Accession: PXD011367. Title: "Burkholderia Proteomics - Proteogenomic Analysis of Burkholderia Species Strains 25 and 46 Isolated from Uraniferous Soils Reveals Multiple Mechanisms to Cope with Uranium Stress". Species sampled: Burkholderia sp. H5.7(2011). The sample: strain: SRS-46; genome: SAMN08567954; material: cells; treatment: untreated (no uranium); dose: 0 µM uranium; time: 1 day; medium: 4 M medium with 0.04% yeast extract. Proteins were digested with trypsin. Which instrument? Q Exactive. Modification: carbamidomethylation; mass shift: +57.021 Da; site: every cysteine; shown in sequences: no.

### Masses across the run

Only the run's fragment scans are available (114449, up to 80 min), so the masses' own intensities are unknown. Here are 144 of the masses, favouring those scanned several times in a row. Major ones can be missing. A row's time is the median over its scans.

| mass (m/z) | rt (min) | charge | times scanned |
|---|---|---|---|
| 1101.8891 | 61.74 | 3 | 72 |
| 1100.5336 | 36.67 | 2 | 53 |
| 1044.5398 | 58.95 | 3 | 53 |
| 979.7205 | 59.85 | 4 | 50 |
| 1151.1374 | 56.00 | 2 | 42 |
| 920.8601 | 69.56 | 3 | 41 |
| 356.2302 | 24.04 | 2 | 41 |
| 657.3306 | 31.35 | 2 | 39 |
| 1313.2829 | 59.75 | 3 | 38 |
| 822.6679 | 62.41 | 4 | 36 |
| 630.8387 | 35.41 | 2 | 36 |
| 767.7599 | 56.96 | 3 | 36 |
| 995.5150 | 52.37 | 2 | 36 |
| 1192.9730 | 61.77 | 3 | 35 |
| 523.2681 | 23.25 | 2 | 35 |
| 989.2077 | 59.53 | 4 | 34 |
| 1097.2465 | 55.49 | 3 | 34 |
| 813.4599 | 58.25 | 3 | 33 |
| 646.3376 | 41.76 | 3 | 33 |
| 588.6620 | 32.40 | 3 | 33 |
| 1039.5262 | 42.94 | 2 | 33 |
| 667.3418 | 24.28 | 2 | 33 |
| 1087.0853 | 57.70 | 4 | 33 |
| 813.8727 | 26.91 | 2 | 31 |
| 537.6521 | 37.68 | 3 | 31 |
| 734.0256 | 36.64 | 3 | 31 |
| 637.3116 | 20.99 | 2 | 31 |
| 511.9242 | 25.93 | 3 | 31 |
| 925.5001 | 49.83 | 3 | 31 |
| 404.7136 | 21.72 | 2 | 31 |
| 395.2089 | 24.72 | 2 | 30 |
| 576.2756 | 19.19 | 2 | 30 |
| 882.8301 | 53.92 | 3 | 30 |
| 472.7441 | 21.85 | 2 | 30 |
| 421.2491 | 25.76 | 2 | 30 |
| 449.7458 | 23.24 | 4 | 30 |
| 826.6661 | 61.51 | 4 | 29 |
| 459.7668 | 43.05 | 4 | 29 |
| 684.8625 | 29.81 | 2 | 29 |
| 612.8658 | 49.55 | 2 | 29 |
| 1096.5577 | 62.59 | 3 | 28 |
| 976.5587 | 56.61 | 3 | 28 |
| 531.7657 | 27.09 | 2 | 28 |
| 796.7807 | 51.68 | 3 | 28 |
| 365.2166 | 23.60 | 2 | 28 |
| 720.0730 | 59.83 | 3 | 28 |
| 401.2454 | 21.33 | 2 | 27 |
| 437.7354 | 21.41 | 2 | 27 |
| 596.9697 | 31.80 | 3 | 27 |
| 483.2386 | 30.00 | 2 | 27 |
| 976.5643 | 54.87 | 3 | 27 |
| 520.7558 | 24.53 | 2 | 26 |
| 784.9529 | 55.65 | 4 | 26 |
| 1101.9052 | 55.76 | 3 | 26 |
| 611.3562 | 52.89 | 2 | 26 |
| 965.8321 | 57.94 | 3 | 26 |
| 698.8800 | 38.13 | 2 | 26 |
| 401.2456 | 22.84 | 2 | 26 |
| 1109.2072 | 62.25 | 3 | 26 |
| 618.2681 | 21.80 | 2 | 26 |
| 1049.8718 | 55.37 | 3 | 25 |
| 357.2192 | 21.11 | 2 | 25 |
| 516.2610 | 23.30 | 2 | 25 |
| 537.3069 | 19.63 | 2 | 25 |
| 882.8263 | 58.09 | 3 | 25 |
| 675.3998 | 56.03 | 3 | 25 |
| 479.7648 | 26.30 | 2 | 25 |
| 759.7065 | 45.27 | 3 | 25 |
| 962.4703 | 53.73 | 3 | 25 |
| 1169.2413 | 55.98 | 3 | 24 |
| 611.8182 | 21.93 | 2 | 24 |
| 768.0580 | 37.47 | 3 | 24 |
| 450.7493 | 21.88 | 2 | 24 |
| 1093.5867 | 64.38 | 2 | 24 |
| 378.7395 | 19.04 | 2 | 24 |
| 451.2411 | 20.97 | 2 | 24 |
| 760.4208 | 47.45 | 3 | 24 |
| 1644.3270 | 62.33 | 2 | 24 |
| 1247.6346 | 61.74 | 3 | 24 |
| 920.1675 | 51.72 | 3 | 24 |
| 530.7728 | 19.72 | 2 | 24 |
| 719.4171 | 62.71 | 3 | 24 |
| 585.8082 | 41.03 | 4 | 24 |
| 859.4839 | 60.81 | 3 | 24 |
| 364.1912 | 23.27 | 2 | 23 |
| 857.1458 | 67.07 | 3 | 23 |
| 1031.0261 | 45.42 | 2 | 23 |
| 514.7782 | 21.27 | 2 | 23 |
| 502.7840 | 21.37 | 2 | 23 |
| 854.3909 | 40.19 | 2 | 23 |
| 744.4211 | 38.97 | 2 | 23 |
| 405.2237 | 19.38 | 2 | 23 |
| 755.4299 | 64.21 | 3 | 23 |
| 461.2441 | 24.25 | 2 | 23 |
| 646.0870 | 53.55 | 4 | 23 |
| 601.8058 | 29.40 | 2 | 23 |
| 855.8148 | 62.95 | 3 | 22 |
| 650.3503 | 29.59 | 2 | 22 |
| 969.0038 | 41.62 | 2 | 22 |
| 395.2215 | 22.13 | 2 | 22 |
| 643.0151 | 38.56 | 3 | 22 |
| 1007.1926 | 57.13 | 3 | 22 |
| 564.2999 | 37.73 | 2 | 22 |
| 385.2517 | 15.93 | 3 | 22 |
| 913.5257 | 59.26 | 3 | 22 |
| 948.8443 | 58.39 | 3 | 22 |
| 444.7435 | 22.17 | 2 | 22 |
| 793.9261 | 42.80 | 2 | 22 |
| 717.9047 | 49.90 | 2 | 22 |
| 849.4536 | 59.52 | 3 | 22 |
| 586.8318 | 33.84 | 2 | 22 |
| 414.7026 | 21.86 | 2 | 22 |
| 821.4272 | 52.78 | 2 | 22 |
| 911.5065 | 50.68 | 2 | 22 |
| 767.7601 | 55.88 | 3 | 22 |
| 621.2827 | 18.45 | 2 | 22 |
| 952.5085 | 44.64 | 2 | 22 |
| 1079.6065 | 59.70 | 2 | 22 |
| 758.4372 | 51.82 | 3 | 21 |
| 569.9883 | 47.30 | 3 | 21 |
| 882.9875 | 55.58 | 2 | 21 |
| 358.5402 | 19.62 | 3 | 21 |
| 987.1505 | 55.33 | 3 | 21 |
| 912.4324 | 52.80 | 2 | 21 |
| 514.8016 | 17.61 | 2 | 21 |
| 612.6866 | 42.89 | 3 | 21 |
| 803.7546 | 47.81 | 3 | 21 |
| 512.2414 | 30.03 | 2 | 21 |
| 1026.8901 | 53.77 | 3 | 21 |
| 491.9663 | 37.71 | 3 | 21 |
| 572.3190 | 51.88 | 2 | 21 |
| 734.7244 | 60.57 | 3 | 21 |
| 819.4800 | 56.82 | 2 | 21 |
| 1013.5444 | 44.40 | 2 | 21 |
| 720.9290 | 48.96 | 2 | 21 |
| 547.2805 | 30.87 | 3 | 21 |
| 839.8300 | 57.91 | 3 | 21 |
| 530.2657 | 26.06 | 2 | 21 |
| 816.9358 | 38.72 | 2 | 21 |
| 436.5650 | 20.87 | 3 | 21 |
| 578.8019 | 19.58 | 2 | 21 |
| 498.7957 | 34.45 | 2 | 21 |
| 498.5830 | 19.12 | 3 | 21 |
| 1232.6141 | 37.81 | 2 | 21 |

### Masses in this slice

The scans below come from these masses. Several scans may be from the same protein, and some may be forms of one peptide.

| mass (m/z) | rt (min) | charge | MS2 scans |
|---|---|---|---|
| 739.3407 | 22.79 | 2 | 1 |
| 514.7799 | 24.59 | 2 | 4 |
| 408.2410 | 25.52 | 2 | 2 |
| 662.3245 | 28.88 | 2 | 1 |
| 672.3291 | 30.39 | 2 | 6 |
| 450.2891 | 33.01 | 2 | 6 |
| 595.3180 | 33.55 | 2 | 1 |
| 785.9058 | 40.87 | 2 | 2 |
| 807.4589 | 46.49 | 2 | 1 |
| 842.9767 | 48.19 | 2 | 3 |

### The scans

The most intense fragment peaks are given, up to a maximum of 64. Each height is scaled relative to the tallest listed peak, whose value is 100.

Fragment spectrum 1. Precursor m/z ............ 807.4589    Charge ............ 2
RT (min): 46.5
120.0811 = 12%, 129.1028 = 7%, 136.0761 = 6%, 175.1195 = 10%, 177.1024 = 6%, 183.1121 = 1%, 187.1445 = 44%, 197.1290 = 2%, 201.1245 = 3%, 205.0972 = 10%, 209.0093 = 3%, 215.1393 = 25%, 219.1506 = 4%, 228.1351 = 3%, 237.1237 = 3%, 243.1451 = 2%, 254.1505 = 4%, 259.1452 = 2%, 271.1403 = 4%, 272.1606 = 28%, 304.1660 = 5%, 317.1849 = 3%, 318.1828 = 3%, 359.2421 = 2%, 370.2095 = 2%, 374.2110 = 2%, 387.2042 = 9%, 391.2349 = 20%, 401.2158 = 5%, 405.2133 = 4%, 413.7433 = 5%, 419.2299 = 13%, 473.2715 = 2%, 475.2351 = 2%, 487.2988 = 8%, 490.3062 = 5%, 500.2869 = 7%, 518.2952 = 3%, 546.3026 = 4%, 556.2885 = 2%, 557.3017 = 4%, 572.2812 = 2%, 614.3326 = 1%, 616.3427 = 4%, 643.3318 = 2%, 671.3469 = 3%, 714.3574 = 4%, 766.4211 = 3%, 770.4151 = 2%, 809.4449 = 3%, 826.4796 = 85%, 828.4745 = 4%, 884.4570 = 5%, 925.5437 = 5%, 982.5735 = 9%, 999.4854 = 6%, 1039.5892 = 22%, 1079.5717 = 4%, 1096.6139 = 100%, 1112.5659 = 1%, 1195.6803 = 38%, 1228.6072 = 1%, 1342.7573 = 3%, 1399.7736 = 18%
Putative peptide: TIGFVGGGVPIEQALR (confident)
Protein: NAD-dependent dehydratase (WJ53_02145, A0AB73G6A1, Burkholderia ubonensis)
Assigned peaks: 120.0811 is imm F, 175.1195 is y1+, 177.1024 is int GF-CO, 187.1445 is a2+, 197.1290 is b2-H2O+, 205.0972 is int GF, 215.1393 is b2+, 254.1505 is b3-H2O+, 271.1403 is int VGGG, 272.1606 is b3+, 304.1660 is int GFV, 318.1828 is int IGF, 359.2421 is y3+, 391.2349 is a4+, 401.2158 is b4-H2O+, 419.2299 is b4+, 487.2988 is y4+, 490.3062 is a5+, 500.2869 is b5-H2O+, 518.2952 is b5+, 614.3326 is b7-H2O+, 616.3427 is y5+, 671.3469 is b8-H2O+, 770.4151 is b9-H2O+, 826.4796 is y7+, 925.5437 is y8+, 982.5735 is y9+, 1039.5892 is y10+, 1096.6139 is y11+, 1195.6803 is y12+, 1342.7573 is y13+, 1399.7736 is y14+

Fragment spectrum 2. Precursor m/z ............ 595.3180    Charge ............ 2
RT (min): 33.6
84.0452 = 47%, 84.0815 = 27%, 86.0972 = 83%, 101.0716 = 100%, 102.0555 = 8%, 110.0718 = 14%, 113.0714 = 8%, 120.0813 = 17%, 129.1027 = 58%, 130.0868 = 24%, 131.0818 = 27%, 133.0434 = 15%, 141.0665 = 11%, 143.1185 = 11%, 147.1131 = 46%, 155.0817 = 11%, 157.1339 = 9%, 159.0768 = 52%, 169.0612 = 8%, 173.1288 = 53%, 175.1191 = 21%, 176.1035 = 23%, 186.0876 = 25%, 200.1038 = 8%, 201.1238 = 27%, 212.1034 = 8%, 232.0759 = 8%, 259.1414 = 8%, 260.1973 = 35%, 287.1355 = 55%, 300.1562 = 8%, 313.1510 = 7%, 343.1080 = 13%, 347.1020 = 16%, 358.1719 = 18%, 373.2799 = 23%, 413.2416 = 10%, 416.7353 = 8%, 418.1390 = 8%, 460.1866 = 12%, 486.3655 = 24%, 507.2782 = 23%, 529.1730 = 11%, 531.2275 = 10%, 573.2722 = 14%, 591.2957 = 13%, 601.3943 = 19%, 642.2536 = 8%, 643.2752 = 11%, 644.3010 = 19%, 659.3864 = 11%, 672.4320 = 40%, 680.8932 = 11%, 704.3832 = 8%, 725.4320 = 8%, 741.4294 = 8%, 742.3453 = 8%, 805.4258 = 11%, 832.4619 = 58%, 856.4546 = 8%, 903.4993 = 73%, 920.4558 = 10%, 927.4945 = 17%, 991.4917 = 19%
Putative peptide: TGQACADLLLK (confident)
Protein: NAD-dependent dehydratase (WJ53_02145, A0AB73G6A1, Burkholderia ubonensis)
Assigned peaks: 84.0452 is imm Q-NH3, 84.0815 is imm K-NH3, 86.0972 is imm L/I, 101.0716 is imm Q, 129.1027 is y1-H2O+, 130.0868 is y1-NH3+, 131.0818 is a2+, 133.0434 is imm C(cam), 141.0665 is b2-H2O+, 147.1131 is y1+, 159.0768 is b2+, 186.0876 is int GQ, 200.1038 is int QA, 232.0759 is int AC, 259.1414 is a3+, 260.1973 is y2+, 287.1355 is b3+, 300.1562 is int ADL, 347.1020 is int CAD, 358.1719 is b4+, 373.2799 is y3+, 413.2416 is int ADLL, 416.7353 is y7++, 418.1390 is int ACAD, 460.1866 is int CADL, 486.3655 is y4+, 507.2782 is y9-H2O++, 601.3943 is y5+, 672.4320 is y6+, 832.4619 is y7+, 903.4993 is y8+

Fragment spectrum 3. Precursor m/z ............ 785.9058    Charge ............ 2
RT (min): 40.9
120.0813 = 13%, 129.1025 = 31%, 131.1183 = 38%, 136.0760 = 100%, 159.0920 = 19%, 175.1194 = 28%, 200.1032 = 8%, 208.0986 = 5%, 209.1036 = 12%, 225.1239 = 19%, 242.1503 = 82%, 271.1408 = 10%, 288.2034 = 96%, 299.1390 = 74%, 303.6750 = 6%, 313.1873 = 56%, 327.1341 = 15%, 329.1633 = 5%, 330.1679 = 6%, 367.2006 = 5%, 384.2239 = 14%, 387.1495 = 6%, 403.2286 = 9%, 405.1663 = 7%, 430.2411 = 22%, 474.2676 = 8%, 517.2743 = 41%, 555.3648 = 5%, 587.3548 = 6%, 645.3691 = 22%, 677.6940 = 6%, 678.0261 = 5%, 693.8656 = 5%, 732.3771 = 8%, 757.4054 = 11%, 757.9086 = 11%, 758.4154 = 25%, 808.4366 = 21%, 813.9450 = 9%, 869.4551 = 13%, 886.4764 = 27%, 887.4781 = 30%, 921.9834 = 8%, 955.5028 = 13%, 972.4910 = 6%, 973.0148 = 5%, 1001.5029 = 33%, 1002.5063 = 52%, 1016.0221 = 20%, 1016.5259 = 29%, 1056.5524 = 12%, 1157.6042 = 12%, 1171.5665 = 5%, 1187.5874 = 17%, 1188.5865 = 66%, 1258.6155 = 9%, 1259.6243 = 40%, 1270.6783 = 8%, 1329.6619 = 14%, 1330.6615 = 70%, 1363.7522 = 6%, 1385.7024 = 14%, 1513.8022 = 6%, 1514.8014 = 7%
Putative peptide: LQAAWDQGNLADIR (confident)
Protein: Membrane protein (VL15_01670, A0A0J5X6T4, Burkholderia cepacia)
Assigned peaks: 159.0920 is imm W, 175.1194 is y1+, 225.1239 is b2-NH3+, 242.1503 is b2+, 271.1408 is int QAA, 288.2034 is y2+, 313.1873 is b3+, 329.1633 is int AAW, 367.2006 is b4-NH3+, 384.2239 is b4+, 403.2286 is y3+, 474.2676 is y4+, 587.3548 is y5+, 758.4154 is y7+, 869.4551 is y8-NH3+, 886.4764 is y8+, 887.4781 is y8+ 13C, 1001.5029 is y9+, 1187.5874 is y10+, 1258.6155 is y11+, 1329.6619 is y12+
Probable second peptide in the scan: YYSTSEIKDLTTFYKSPTGR, 3+, precursor 786.39. Ions: 327.1341 is b2+, 430.2411 is y4+, 517.2743 is y5+, 645.3691 is y6+, 808.4366 is y7+, 955.5028 is y8+, 1056.5524 is y9+, 1157.6042 is y10+, 1270.6783 is y11+, 1385.7024 is y12+, 1513.8022 is y13+

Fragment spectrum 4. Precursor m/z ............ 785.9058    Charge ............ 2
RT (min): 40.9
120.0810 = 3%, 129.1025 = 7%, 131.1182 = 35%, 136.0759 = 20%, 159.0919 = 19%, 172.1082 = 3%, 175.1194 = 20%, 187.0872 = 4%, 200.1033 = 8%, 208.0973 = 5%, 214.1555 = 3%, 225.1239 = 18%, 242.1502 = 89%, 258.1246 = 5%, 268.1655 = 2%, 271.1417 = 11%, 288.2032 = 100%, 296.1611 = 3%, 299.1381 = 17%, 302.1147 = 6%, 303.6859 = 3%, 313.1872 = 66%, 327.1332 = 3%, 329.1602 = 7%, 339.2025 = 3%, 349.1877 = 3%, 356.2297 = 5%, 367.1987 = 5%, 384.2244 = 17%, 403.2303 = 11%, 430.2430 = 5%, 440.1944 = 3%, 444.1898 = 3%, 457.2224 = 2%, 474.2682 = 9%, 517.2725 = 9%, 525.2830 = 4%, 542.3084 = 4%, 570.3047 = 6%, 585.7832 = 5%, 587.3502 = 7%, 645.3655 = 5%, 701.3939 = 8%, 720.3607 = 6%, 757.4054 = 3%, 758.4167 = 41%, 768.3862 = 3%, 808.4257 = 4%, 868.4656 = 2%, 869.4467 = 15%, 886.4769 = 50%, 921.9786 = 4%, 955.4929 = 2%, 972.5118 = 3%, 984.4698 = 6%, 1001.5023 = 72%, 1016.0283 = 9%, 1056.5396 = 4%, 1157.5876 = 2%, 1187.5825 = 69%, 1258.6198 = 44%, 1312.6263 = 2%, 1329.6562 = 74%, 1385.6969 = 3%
Same precursor as scan 3 and at about the same time. The peaks in common include scan 3's y4+, y5+, y7+, y8+, y9+, y10+, y11+ and y12+.
Putative peptide: LQAAWDQGNLADIR (confident)
Protein: Membrane protein (VL15_01670, A0A0J5X6T4, Burkholderia cepacia)
Assigned peaks: 159.0919 is imm W, 172.1082 is int QA-CO, 175.1194 is y1+, 200.1033 is int QA, 214.1555 is a2+, 225.1239 is b2-NH3+, 242.1502 is b2+, 258.1246 is int AW, 271.1417 is int QAA, 288.2032 is y2+, 296.1611 is b3-NH3+, 302.1147 is int WD, 313.1872 is b3+, 329.1602 is int AAW, 356.2297 is a4+, 367.1987 is b4-NH3+, 384.2244 is b4+, 403.2303 is y3+, 444.1898 is int AAWD, 457.2224 is int QAAW, 474.2682 is y4+, 542.3084 is a5+, 570.3047 is b5+, 585.7832 is y10-NH3++, 587.3502 is y5+, 701.3939 is y6+, 720.3607 is y13-H2O++, 758.4167 is y7+, 868.4656 is y8-H2O+, 869.4467 is y8-NH3+, 886.4769 is y8+, 1001.5023 is y9+, 1187.5825 is y10+, 1258.6198 is y11+, 1312.6263 is y12-NH3+, 1329.6562 is y12+

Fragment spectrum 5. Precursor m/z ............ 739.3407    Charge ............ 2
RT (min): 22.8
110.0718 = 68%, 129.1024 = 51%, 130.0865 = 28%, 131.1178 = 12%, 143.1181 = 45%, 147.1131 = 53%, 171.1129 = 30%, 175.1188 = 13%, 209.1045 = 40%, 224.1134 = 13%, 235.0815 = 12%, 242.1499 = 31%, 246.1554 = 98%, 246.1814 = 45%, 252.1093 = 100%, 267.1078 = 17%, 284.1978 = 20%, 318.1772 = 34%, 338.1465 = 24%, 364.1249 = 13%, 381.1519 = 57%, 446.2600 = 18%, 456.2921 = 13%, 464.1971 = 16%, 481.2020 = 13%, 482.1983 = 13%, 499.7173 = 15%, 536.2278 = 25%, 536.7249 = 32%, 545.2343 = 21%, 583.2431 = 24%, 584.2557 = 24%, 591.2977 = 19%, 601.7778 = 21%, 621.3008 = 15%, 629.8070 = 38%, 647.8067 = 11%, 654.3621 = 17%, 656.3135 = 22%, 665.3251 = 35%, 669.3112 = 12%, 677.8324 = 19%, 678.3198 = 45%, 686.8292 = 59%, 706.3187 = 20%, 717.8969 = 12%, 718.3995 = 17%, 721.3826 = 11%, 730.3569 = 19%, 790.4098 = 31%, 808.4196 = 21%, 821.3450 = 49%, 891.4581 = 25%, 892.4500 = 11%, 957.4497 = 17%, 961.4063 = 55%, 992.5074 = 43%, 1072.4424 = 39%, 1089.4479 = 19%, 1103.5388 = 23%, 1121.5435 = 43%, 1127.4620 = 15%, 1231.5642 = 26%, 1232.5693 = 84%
Putative peptide: no peptide assigned

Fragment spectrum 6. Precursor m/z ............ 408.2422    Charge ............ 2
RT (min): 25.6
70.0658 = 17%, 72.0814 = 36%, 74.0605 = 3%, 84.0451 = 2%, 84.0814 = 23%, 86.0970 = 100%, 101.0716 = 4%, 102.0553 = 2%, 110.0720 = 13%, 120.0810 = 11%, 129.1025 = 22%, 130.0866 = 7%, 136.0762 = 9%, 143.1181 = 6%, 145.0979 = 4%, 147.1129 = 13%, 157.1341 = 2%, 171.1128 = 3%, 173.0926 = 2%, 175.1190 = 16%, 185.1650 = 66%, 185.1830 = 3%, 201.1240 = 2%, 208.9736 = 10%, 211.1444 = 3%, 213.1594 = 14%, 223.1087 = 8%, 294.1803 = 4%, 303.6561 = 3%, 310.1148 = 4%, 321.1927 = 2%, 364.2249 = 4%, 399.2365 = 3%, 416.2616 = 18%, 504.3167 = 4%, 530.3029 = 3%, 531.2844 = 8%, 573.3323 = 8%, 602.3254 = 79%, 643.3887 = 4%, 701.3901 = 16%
Putative peptide: LVADQIR picked at isotope +1 (probable)
Protein: Large ribosomal subunit protein uL22 (rplV, A0A081V0Y1, Burkholderia cepacia)
Assigned peaks: 72.0814 is imm V, 84.0451 is imm Q-NH3, 86.0970 is imm L/I, 101.0716 is imm Q, 143.1181 is int VA-CO, 171.1128 is int VA, 175.1190 is y1+, 185.1650 is a2+, 213.1594 is b2+, 416.2616 is y3+, 531.2844 is y4+, 602.3254 is y5+, 701.3901 is y6+

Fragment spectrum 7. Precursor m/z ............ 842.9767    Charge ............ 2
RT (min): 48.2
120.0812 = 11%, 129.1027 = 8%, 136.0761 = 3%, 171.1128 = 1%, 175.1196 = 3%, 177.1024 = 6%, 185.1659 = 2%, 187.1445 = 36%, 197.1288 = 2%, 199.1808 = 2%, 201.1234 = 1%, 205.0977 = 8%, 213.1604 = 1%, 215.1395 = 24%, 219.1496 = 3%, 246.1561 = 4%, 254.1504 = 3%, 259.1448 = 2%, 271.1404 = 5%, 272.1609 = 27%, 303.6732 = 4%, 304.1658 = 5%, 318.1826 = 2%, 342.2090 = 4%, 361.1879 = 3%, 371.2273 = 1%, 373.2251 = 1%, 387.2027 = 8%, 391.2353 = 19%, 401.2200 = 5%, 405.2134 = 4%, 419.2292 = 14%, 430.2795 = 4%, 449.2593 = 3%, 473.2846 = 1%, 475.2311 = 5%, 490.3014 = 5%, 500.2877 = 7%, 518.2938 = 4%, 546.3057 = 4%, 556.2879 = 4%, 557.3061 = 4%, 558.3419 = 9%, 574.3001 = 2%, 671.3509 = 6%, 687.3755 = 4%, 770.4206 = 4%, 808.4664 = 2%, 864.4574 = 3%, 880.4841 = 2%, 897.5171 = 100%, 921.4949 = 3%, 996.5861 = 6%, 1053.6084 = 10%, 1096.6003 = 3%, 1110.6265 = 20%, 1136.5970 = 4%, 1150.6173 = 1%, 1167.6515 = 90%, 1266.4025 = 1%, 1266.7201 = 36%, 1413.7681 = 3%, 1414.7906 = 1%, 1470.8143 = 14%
Relative to scan 1, the neutral mass is about 71.04 Da heavier. Recurring here: scan 1's b2+, b3+, b4+ and b5+. Shifted by that mass: that scan's y1+ to 246.1561 (y2+ here), y3+ to 430.2795 (y4+ here), y4+ to 558.3419 (y5+ here), y5+ to 687.3755 (y6+ here), y7+ to 897.5171 (y8+ here).
Putative peptide: TIGFVGGGVPIEQALRA (confident)
Protein: NAD-dependent dehydratase (WJ53_02145, A0AB73G6A1, Burkholderia ubonensis)
Assigned peaks: 120.0812 is imm F, 171.1128 is int IG, 177.1024 is int GF-CO, 187.1445 is a2+, 197.1288 is b2-H2O+, 205.0977 is int GF, 215.1395 is b2+, 246.1561 is y2+, 254.1504 is b3-H2O+, 271.1404 is int VGGG, 272.1609 is b3+, 304.1658 is int GFV, 318.1826 is int IGF, 342.2090 is y3-NH3+, 361.1879 is int GFVG, 391.2353 is a4+, 401.2200 is b4-H2O+, 419.2292 is b4+, 430.2795 is y4+, 449.2593 is y8++, 490.3014 is a5+, 500.2877 is b5-H2O+, 518.2938 is b5+, 557.3061 is b6-H2O+, 558.3419 is y5+, 671.3509 is b8-H2O+, 687.3755 is y6+, 770.4206 is b9-H2O+, 880.4841 is y8-NH3+, 897.5171 is y8+, 996.5861 is y9+, 1053.6084 is y10+, 1110.6265 is y11+, 1150.6173 is y12-NH3+, 1167.6515 is y12+, 1266.7201 is y13+, 1470.8143 is y15+

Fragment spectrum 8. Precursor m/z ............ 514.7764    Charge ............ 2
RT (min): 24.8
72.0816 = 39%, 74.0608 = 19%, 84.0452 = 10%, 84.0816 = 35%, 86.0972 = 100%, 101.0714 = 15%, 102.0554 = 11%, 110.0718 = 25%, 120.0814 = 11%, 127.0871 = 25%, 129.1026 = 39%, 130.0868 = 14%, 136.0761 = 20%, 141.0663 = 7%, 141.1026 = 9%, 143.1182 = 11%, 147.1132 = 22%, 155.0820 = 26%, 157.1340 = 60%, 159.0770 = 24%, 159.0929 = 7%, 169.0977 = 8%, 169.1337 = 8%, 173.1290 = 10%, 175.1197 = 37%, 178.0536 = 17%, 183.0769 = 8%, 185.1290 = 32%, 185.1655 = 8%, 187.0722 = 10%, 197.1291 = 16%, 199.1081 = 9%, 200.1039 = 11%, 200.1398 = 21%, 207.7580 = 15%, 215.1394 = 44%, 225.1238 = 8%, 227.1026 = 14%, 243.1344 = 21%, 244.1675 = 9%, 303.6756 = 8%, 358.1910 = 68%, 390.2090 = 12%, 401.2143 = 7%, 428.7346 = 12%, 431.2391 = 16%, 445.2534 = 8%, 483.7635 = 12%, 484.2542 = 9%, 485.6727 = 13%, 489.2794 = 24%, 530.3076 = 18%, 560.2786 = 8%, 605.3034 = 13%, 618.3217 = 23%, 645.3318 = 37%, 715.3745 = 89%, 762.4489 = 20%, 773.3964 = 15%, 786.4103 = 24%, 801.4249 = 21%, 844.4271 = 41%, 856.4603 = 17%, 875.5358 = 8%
Putative peptide: AIAQDVANAR (confident)
Protein: Riboflavin biosynthesis protein (WI38_14815, A0A102KR12, Burkholderia ubonensis)
Assigned peaks: 72.0816 is imm V, 84.0452 is imm Q-NH3, 86.0972 is imm L/I, 101.0714 is imm Q, 157.1340 is a2+, 175.1197 is y1+, 185.1290 is b2+, 431.2391 is y4+, 530.3076 is y5+, 645.3318 is y6+, 773.3964 is y7+, 844.4271 is y8+

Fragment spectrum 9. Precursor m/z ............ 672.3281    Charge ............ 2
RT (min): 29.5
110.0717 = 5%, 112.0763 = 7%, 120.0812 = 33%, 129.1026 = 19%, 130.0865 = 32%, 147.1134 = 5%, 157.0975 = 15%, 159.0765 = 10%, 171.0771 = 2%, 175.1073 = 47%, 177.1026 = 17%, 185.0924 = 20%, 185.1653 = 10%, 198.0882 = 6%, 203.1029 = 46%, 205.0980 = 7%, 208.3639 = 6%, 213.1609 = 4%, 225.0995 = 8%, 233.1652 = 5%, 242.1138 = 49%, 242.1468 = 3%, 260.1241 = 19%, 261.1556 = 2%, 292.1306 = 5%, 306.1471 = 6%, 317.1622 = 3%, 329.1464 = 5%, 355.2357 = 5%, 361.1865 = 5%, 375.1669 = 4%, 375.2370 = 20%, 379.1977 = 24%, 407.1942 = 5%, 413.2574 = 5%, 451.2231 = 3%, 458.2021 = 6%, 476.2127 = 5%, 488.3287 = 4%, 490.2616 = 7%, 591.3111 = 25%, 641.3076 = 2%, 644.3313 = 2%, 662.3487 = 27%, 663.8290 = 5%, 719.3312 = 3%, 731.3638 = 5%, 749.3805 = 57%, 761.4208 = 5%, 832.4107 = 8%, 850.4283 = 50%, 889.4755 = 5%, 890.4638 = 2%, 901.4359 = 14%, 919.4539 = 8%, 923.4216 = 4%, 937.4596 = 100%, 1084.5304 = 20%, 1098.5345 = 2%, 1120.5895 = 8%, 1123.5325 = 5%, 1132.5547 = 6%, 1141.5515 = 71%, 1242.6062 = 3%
Putative peptide: TTGFSTSATDRIS (confident)
Protein: Riboflavin biosynthesis protein (WI38_14815, A0A102KR12, Burkholderia ubonensis)
Assigned peaks: 120.0812 is imm F, 159.0765 is int TG, 175.1073 is a2+, 177.1026 is int GF-CO, 185.0924 is b2-H2O+, 203.1029 is b2+, 205.0980 is int GF, 242.1138 is b3-H2O+, 260.1241 is b3+, 292.1306 is int GFS, 306.1471 is int TGF, 375.2370 is y3+, 379.1977 is a4+, 407.1942 is b4+, 476.2127 is b5-H2O+, 490.2616 is y4+, 591.3111 is y5+, 644.3313 is y6-H2O+, 662.3487 is y6+, 731.3638 is y7-H2O+, 749.3805 is y7+, 832.4107 is y8-H2O+, 850.4283 is y8+, 919.4539 is y9-H2O+, 937.4596 is y9+, 1084.5304 is y10+, 1123.5325 is y11-H2O+, 1141.5515 is y11+, 1242.6062 is y12+

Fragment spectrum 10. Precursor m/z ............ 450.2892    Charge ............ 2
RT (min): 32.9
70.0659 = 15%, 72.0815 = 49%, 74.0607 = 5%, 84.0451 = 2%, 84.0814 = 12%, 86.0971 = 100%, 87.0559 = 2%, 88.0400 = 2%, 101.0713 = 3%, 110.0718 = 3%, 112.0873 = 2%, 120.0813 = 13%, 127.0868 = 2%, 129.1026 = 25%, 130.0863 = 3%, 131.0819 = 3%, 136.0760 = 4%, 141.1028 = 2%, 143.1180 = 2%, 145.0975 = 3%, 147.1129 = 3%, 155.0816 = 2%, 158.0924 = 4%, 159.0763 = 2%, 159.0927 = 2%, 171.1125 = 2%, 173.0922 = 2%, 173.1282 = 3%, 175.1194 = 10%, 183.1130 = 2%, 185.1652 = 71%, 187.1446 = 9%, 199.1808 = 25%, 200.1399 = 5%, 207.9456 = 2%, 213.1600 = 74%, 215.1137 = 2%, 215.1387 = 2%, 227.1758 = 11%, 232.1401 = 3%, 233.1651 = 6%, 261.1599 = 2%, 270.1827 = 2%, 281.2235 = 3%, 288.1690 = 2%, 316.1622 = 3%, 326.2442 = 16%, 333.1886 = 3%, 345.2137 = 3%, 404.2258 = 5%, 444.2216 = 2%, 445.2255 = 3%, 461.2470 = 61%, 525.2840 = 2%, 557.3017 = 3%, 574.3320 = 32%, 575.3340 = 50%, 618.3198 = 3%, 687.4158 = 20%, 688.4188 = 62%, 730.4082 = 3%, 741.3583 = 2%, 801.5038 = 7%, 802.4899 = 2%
Putative peptide: VLLIGATGR (confident)
Protein: NAD-dependent dehydratase (WJ53_02145, A0AB73G6A1, Burkholderia ubonensis)
Assigned peaks: 72.0815 is imm V, 74.0607 is imm T, 86.0971 is imm L/I, 112.0873 is imm R-NH3, 131.0819 is int TG-CO, 143.1180 is int IG-CO, 145.0975 is int AT-CO, 155.0816 is int AT-H2O, 158.0924 is y1-NH3+, 159.0763 is int TG, 171.1125 is int IG, 173.0922 is int AT, 175.1194 is y1+, 185.1652 is a2+, 199.1808 is int LL-CO, 213.1600 is b2+, 215.1137 is y2-NH3+, 227.1758 is int LL, 232.1401 is y2+, 316.1622 is y3-NH3+, 326.2442 is b3+, 333.1886 is y3+, 404.2258 is y4+, 444.2216 is y5-NH3+, 461.2470 is y5+, 557.3017 is y6-NH3+, 574.3320 is y6+, 687.4158 is y7+

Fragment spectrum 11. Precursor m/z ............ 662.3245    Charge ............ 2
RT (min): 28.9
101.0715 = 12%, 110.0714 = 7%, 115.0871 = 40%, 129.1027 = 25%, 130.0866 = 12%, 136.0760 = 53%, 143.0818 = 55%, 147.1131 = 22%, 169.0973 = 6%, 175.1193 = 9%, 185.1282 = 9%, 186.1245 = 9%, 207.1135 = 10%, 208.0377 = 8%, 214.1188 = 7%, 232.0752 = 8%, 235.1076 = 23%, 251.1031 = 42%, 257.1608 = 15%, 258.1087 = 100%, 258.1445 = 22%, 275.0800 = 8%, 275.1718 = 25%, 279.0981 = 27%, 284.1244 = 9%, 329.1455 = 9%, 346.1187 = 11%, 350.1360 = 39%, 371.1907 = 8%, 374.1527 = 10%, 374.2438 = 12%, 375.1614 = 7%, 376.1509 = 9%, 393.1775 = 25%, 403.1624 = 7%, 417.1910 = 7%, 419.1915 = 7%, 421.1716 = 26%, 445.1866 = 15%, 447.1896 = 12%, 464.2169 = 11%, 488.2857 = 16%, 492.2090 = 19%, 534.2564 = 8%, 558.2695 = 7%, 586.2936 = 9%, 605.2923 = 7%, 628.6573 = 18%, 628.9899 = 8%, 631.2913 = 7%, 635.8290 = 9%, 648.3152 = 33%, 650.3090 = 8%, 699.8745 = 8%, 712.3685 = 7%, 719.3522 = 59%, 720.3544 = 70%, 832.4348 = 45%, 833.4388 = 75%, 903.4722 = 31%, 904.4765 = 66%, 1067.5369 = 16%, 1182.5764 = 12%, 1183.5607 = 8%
Putative peptide: AADYALACNVQK (confident)
Protein: NAD-dependent dehydratase (WJ53_02145, A0AB73G6A1, Burkholderia ubonensis)
Assigned peaks: 101.0715 is imm Q, 115.0871 is a2+, 129.1027 is y1-H2O+, 130.0866 is y1-NH3+, 136.0760 is imm Y, 143.0818 is b2+, 147.1131 is y1+, 185.1282 is int AL, 186.1245 is int NV-CO, 207.1135 is int YA-CO, 214.1188 is int NV, 232.0752 is int AC, 235.1076 is int YA, 251.1031 is int DY-CO, 257.1608 is y2-H2O+, 258.1087 is b3+, 258.1445 is y2-NH3+, 275.0800 is int CN, 275.1718 is y2+, 279.0981 is int DY, 346.1187 is int ACN, 350.1360 is int ADY, 374.1527 is int CNV, 374.2438 is y3+, 393.1775 is a4+, 403.1624 is b4-H2O+, 421.1716 is b4+, 445.1866 is int ACNV, 464.2169 is a5+, 488.2857 is y4+, 492.2090 is b5+, 605.2923 is b6+, 631.2913 is y5-NH3+, 648.3152 is y5+, 719.3522 is y6+, 832.4348 is y7+, 903.4722 is y8+

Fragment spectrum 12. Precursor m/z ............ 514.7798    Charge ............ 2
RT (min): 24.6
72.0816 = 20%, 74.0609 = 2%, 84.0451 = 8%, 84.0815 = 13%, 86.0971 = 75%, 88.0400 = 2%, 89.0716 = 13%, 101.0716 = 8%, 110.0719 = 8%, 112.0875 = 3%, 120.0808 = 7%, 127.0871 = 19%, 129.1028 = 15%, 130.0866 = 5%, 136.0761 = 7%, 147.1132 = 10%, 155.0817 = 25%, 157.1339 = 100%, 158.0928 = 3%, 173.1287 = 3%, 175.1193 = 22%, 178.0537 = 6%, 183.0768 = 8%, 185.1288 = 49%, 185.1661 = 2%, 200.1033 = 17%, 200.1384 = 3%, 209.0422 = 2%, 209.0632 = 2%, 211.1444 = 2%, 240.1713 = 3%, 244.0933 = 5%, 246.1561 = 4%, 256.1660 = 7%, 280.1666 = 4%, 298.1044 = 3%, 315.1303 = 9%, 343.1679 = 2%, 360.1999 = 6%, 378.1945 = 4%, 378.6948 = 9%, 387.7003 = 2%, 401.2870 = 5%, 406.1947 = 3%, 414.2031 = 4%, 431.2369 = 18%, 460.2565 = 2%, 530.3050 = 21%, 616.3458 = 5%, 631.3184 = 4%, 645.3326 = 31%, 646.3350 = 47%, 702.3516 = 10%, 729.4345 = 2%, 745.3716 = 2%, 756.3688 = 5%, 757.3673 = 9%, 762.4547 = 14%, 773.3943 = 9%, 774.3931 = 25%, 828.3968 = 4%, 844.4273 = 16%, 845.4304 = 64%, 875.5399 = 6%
Same precursor as scan 8 and at about the same time. Recurring here: scan 8's b2+, y1+, y4+, y5+, y6+, y7+ and y8+.
Putative peptide: AIAQDVANAR (confident)
Protein: Riboflavin biosynthesis protein (WI38_14815, A0A102KR12, Burkholderia ubonensis)
Assigned peaks: 72.0816 is imm V, 84.0451 is imm Q-NH3, 86.0971 is imm L/I, 88.0400 is imm D, 101.0716 is imm Q, 112.0875 is imm R-NH3, 157.1339 is a2+, 158.0928 is y1-NH3+, 175.1193 is y1+, 185.1288 is b2+, 200.1033 is int AQ, 244.0933 is int QD, 246.1561 is y2+, 256.1660 is b3+, 315.1303 is int AQD, 360.1999 is y3+, 378.1945 is y7-H2O++, 431.2369 is y4+, 530.3050 is y5+, 645.3326 is y6+, 756.3688 is y7-NH3+, 773.3943 is y7+, 844.4273 is y8+

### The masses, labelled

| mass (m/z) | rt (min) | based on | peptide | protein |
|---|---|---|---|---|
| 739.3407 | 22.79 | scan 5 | unassigned | - |
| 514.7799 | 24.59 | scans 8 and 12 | AIAQDVANAR | Riboflavin biosynthesis protein (A0A102KR12) |
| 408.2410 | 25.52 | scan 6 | LVADQIR picked at isotope +1 | rplV |
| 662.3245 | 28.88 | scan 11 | AADYALACNVQK | NAD-dependent dehydratase (A0AB73G6A1) |
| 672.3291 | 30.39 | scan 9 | TTGFSTSATDRIS | Riboflavin biosynthesis protein (A0A102KR12) |
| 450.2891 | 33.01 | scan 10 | VLLIGATGR | NAD-dependent dehydratase (A0AB73G6A1) |
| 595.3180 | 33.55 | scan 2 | TGQACADLLLK | NAD-dependent dehydratase (A0AB73G6A1) |
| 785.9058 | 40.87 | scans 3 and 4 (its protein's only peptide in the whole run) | LQAAWDQGNLADIR | Membrane protein (A0A0J5X6T4) (rests on one peptide) |
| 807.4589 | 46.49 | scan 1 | TIGFVGGGVPIEQALR | NAD-dependent dehydratase (A0AB73G6A1) |
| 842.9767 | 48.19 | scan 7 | TIGFVGGGVPIEQALRA | NAD-dependent dehydratase (A0AB73G6A1) |

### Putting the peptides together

- Scans 1, 2, 7, 10 and 11: 5 peptides of NAD-dependent dehydratase (WJ53_02145, A0AB73G6A1, Burkholderia ubonensis). These scans cover residues 5-24, 91-102 and 193-209 of its 209 residues.
- Scans 8, 9 and 12: 2 peptides of Riboflavin biosynthesis protein (WI38_14815, A0A102KR12, Burkholderia ubonensis). These scans cover residues 295-304 and 318-330 of its 330 residues.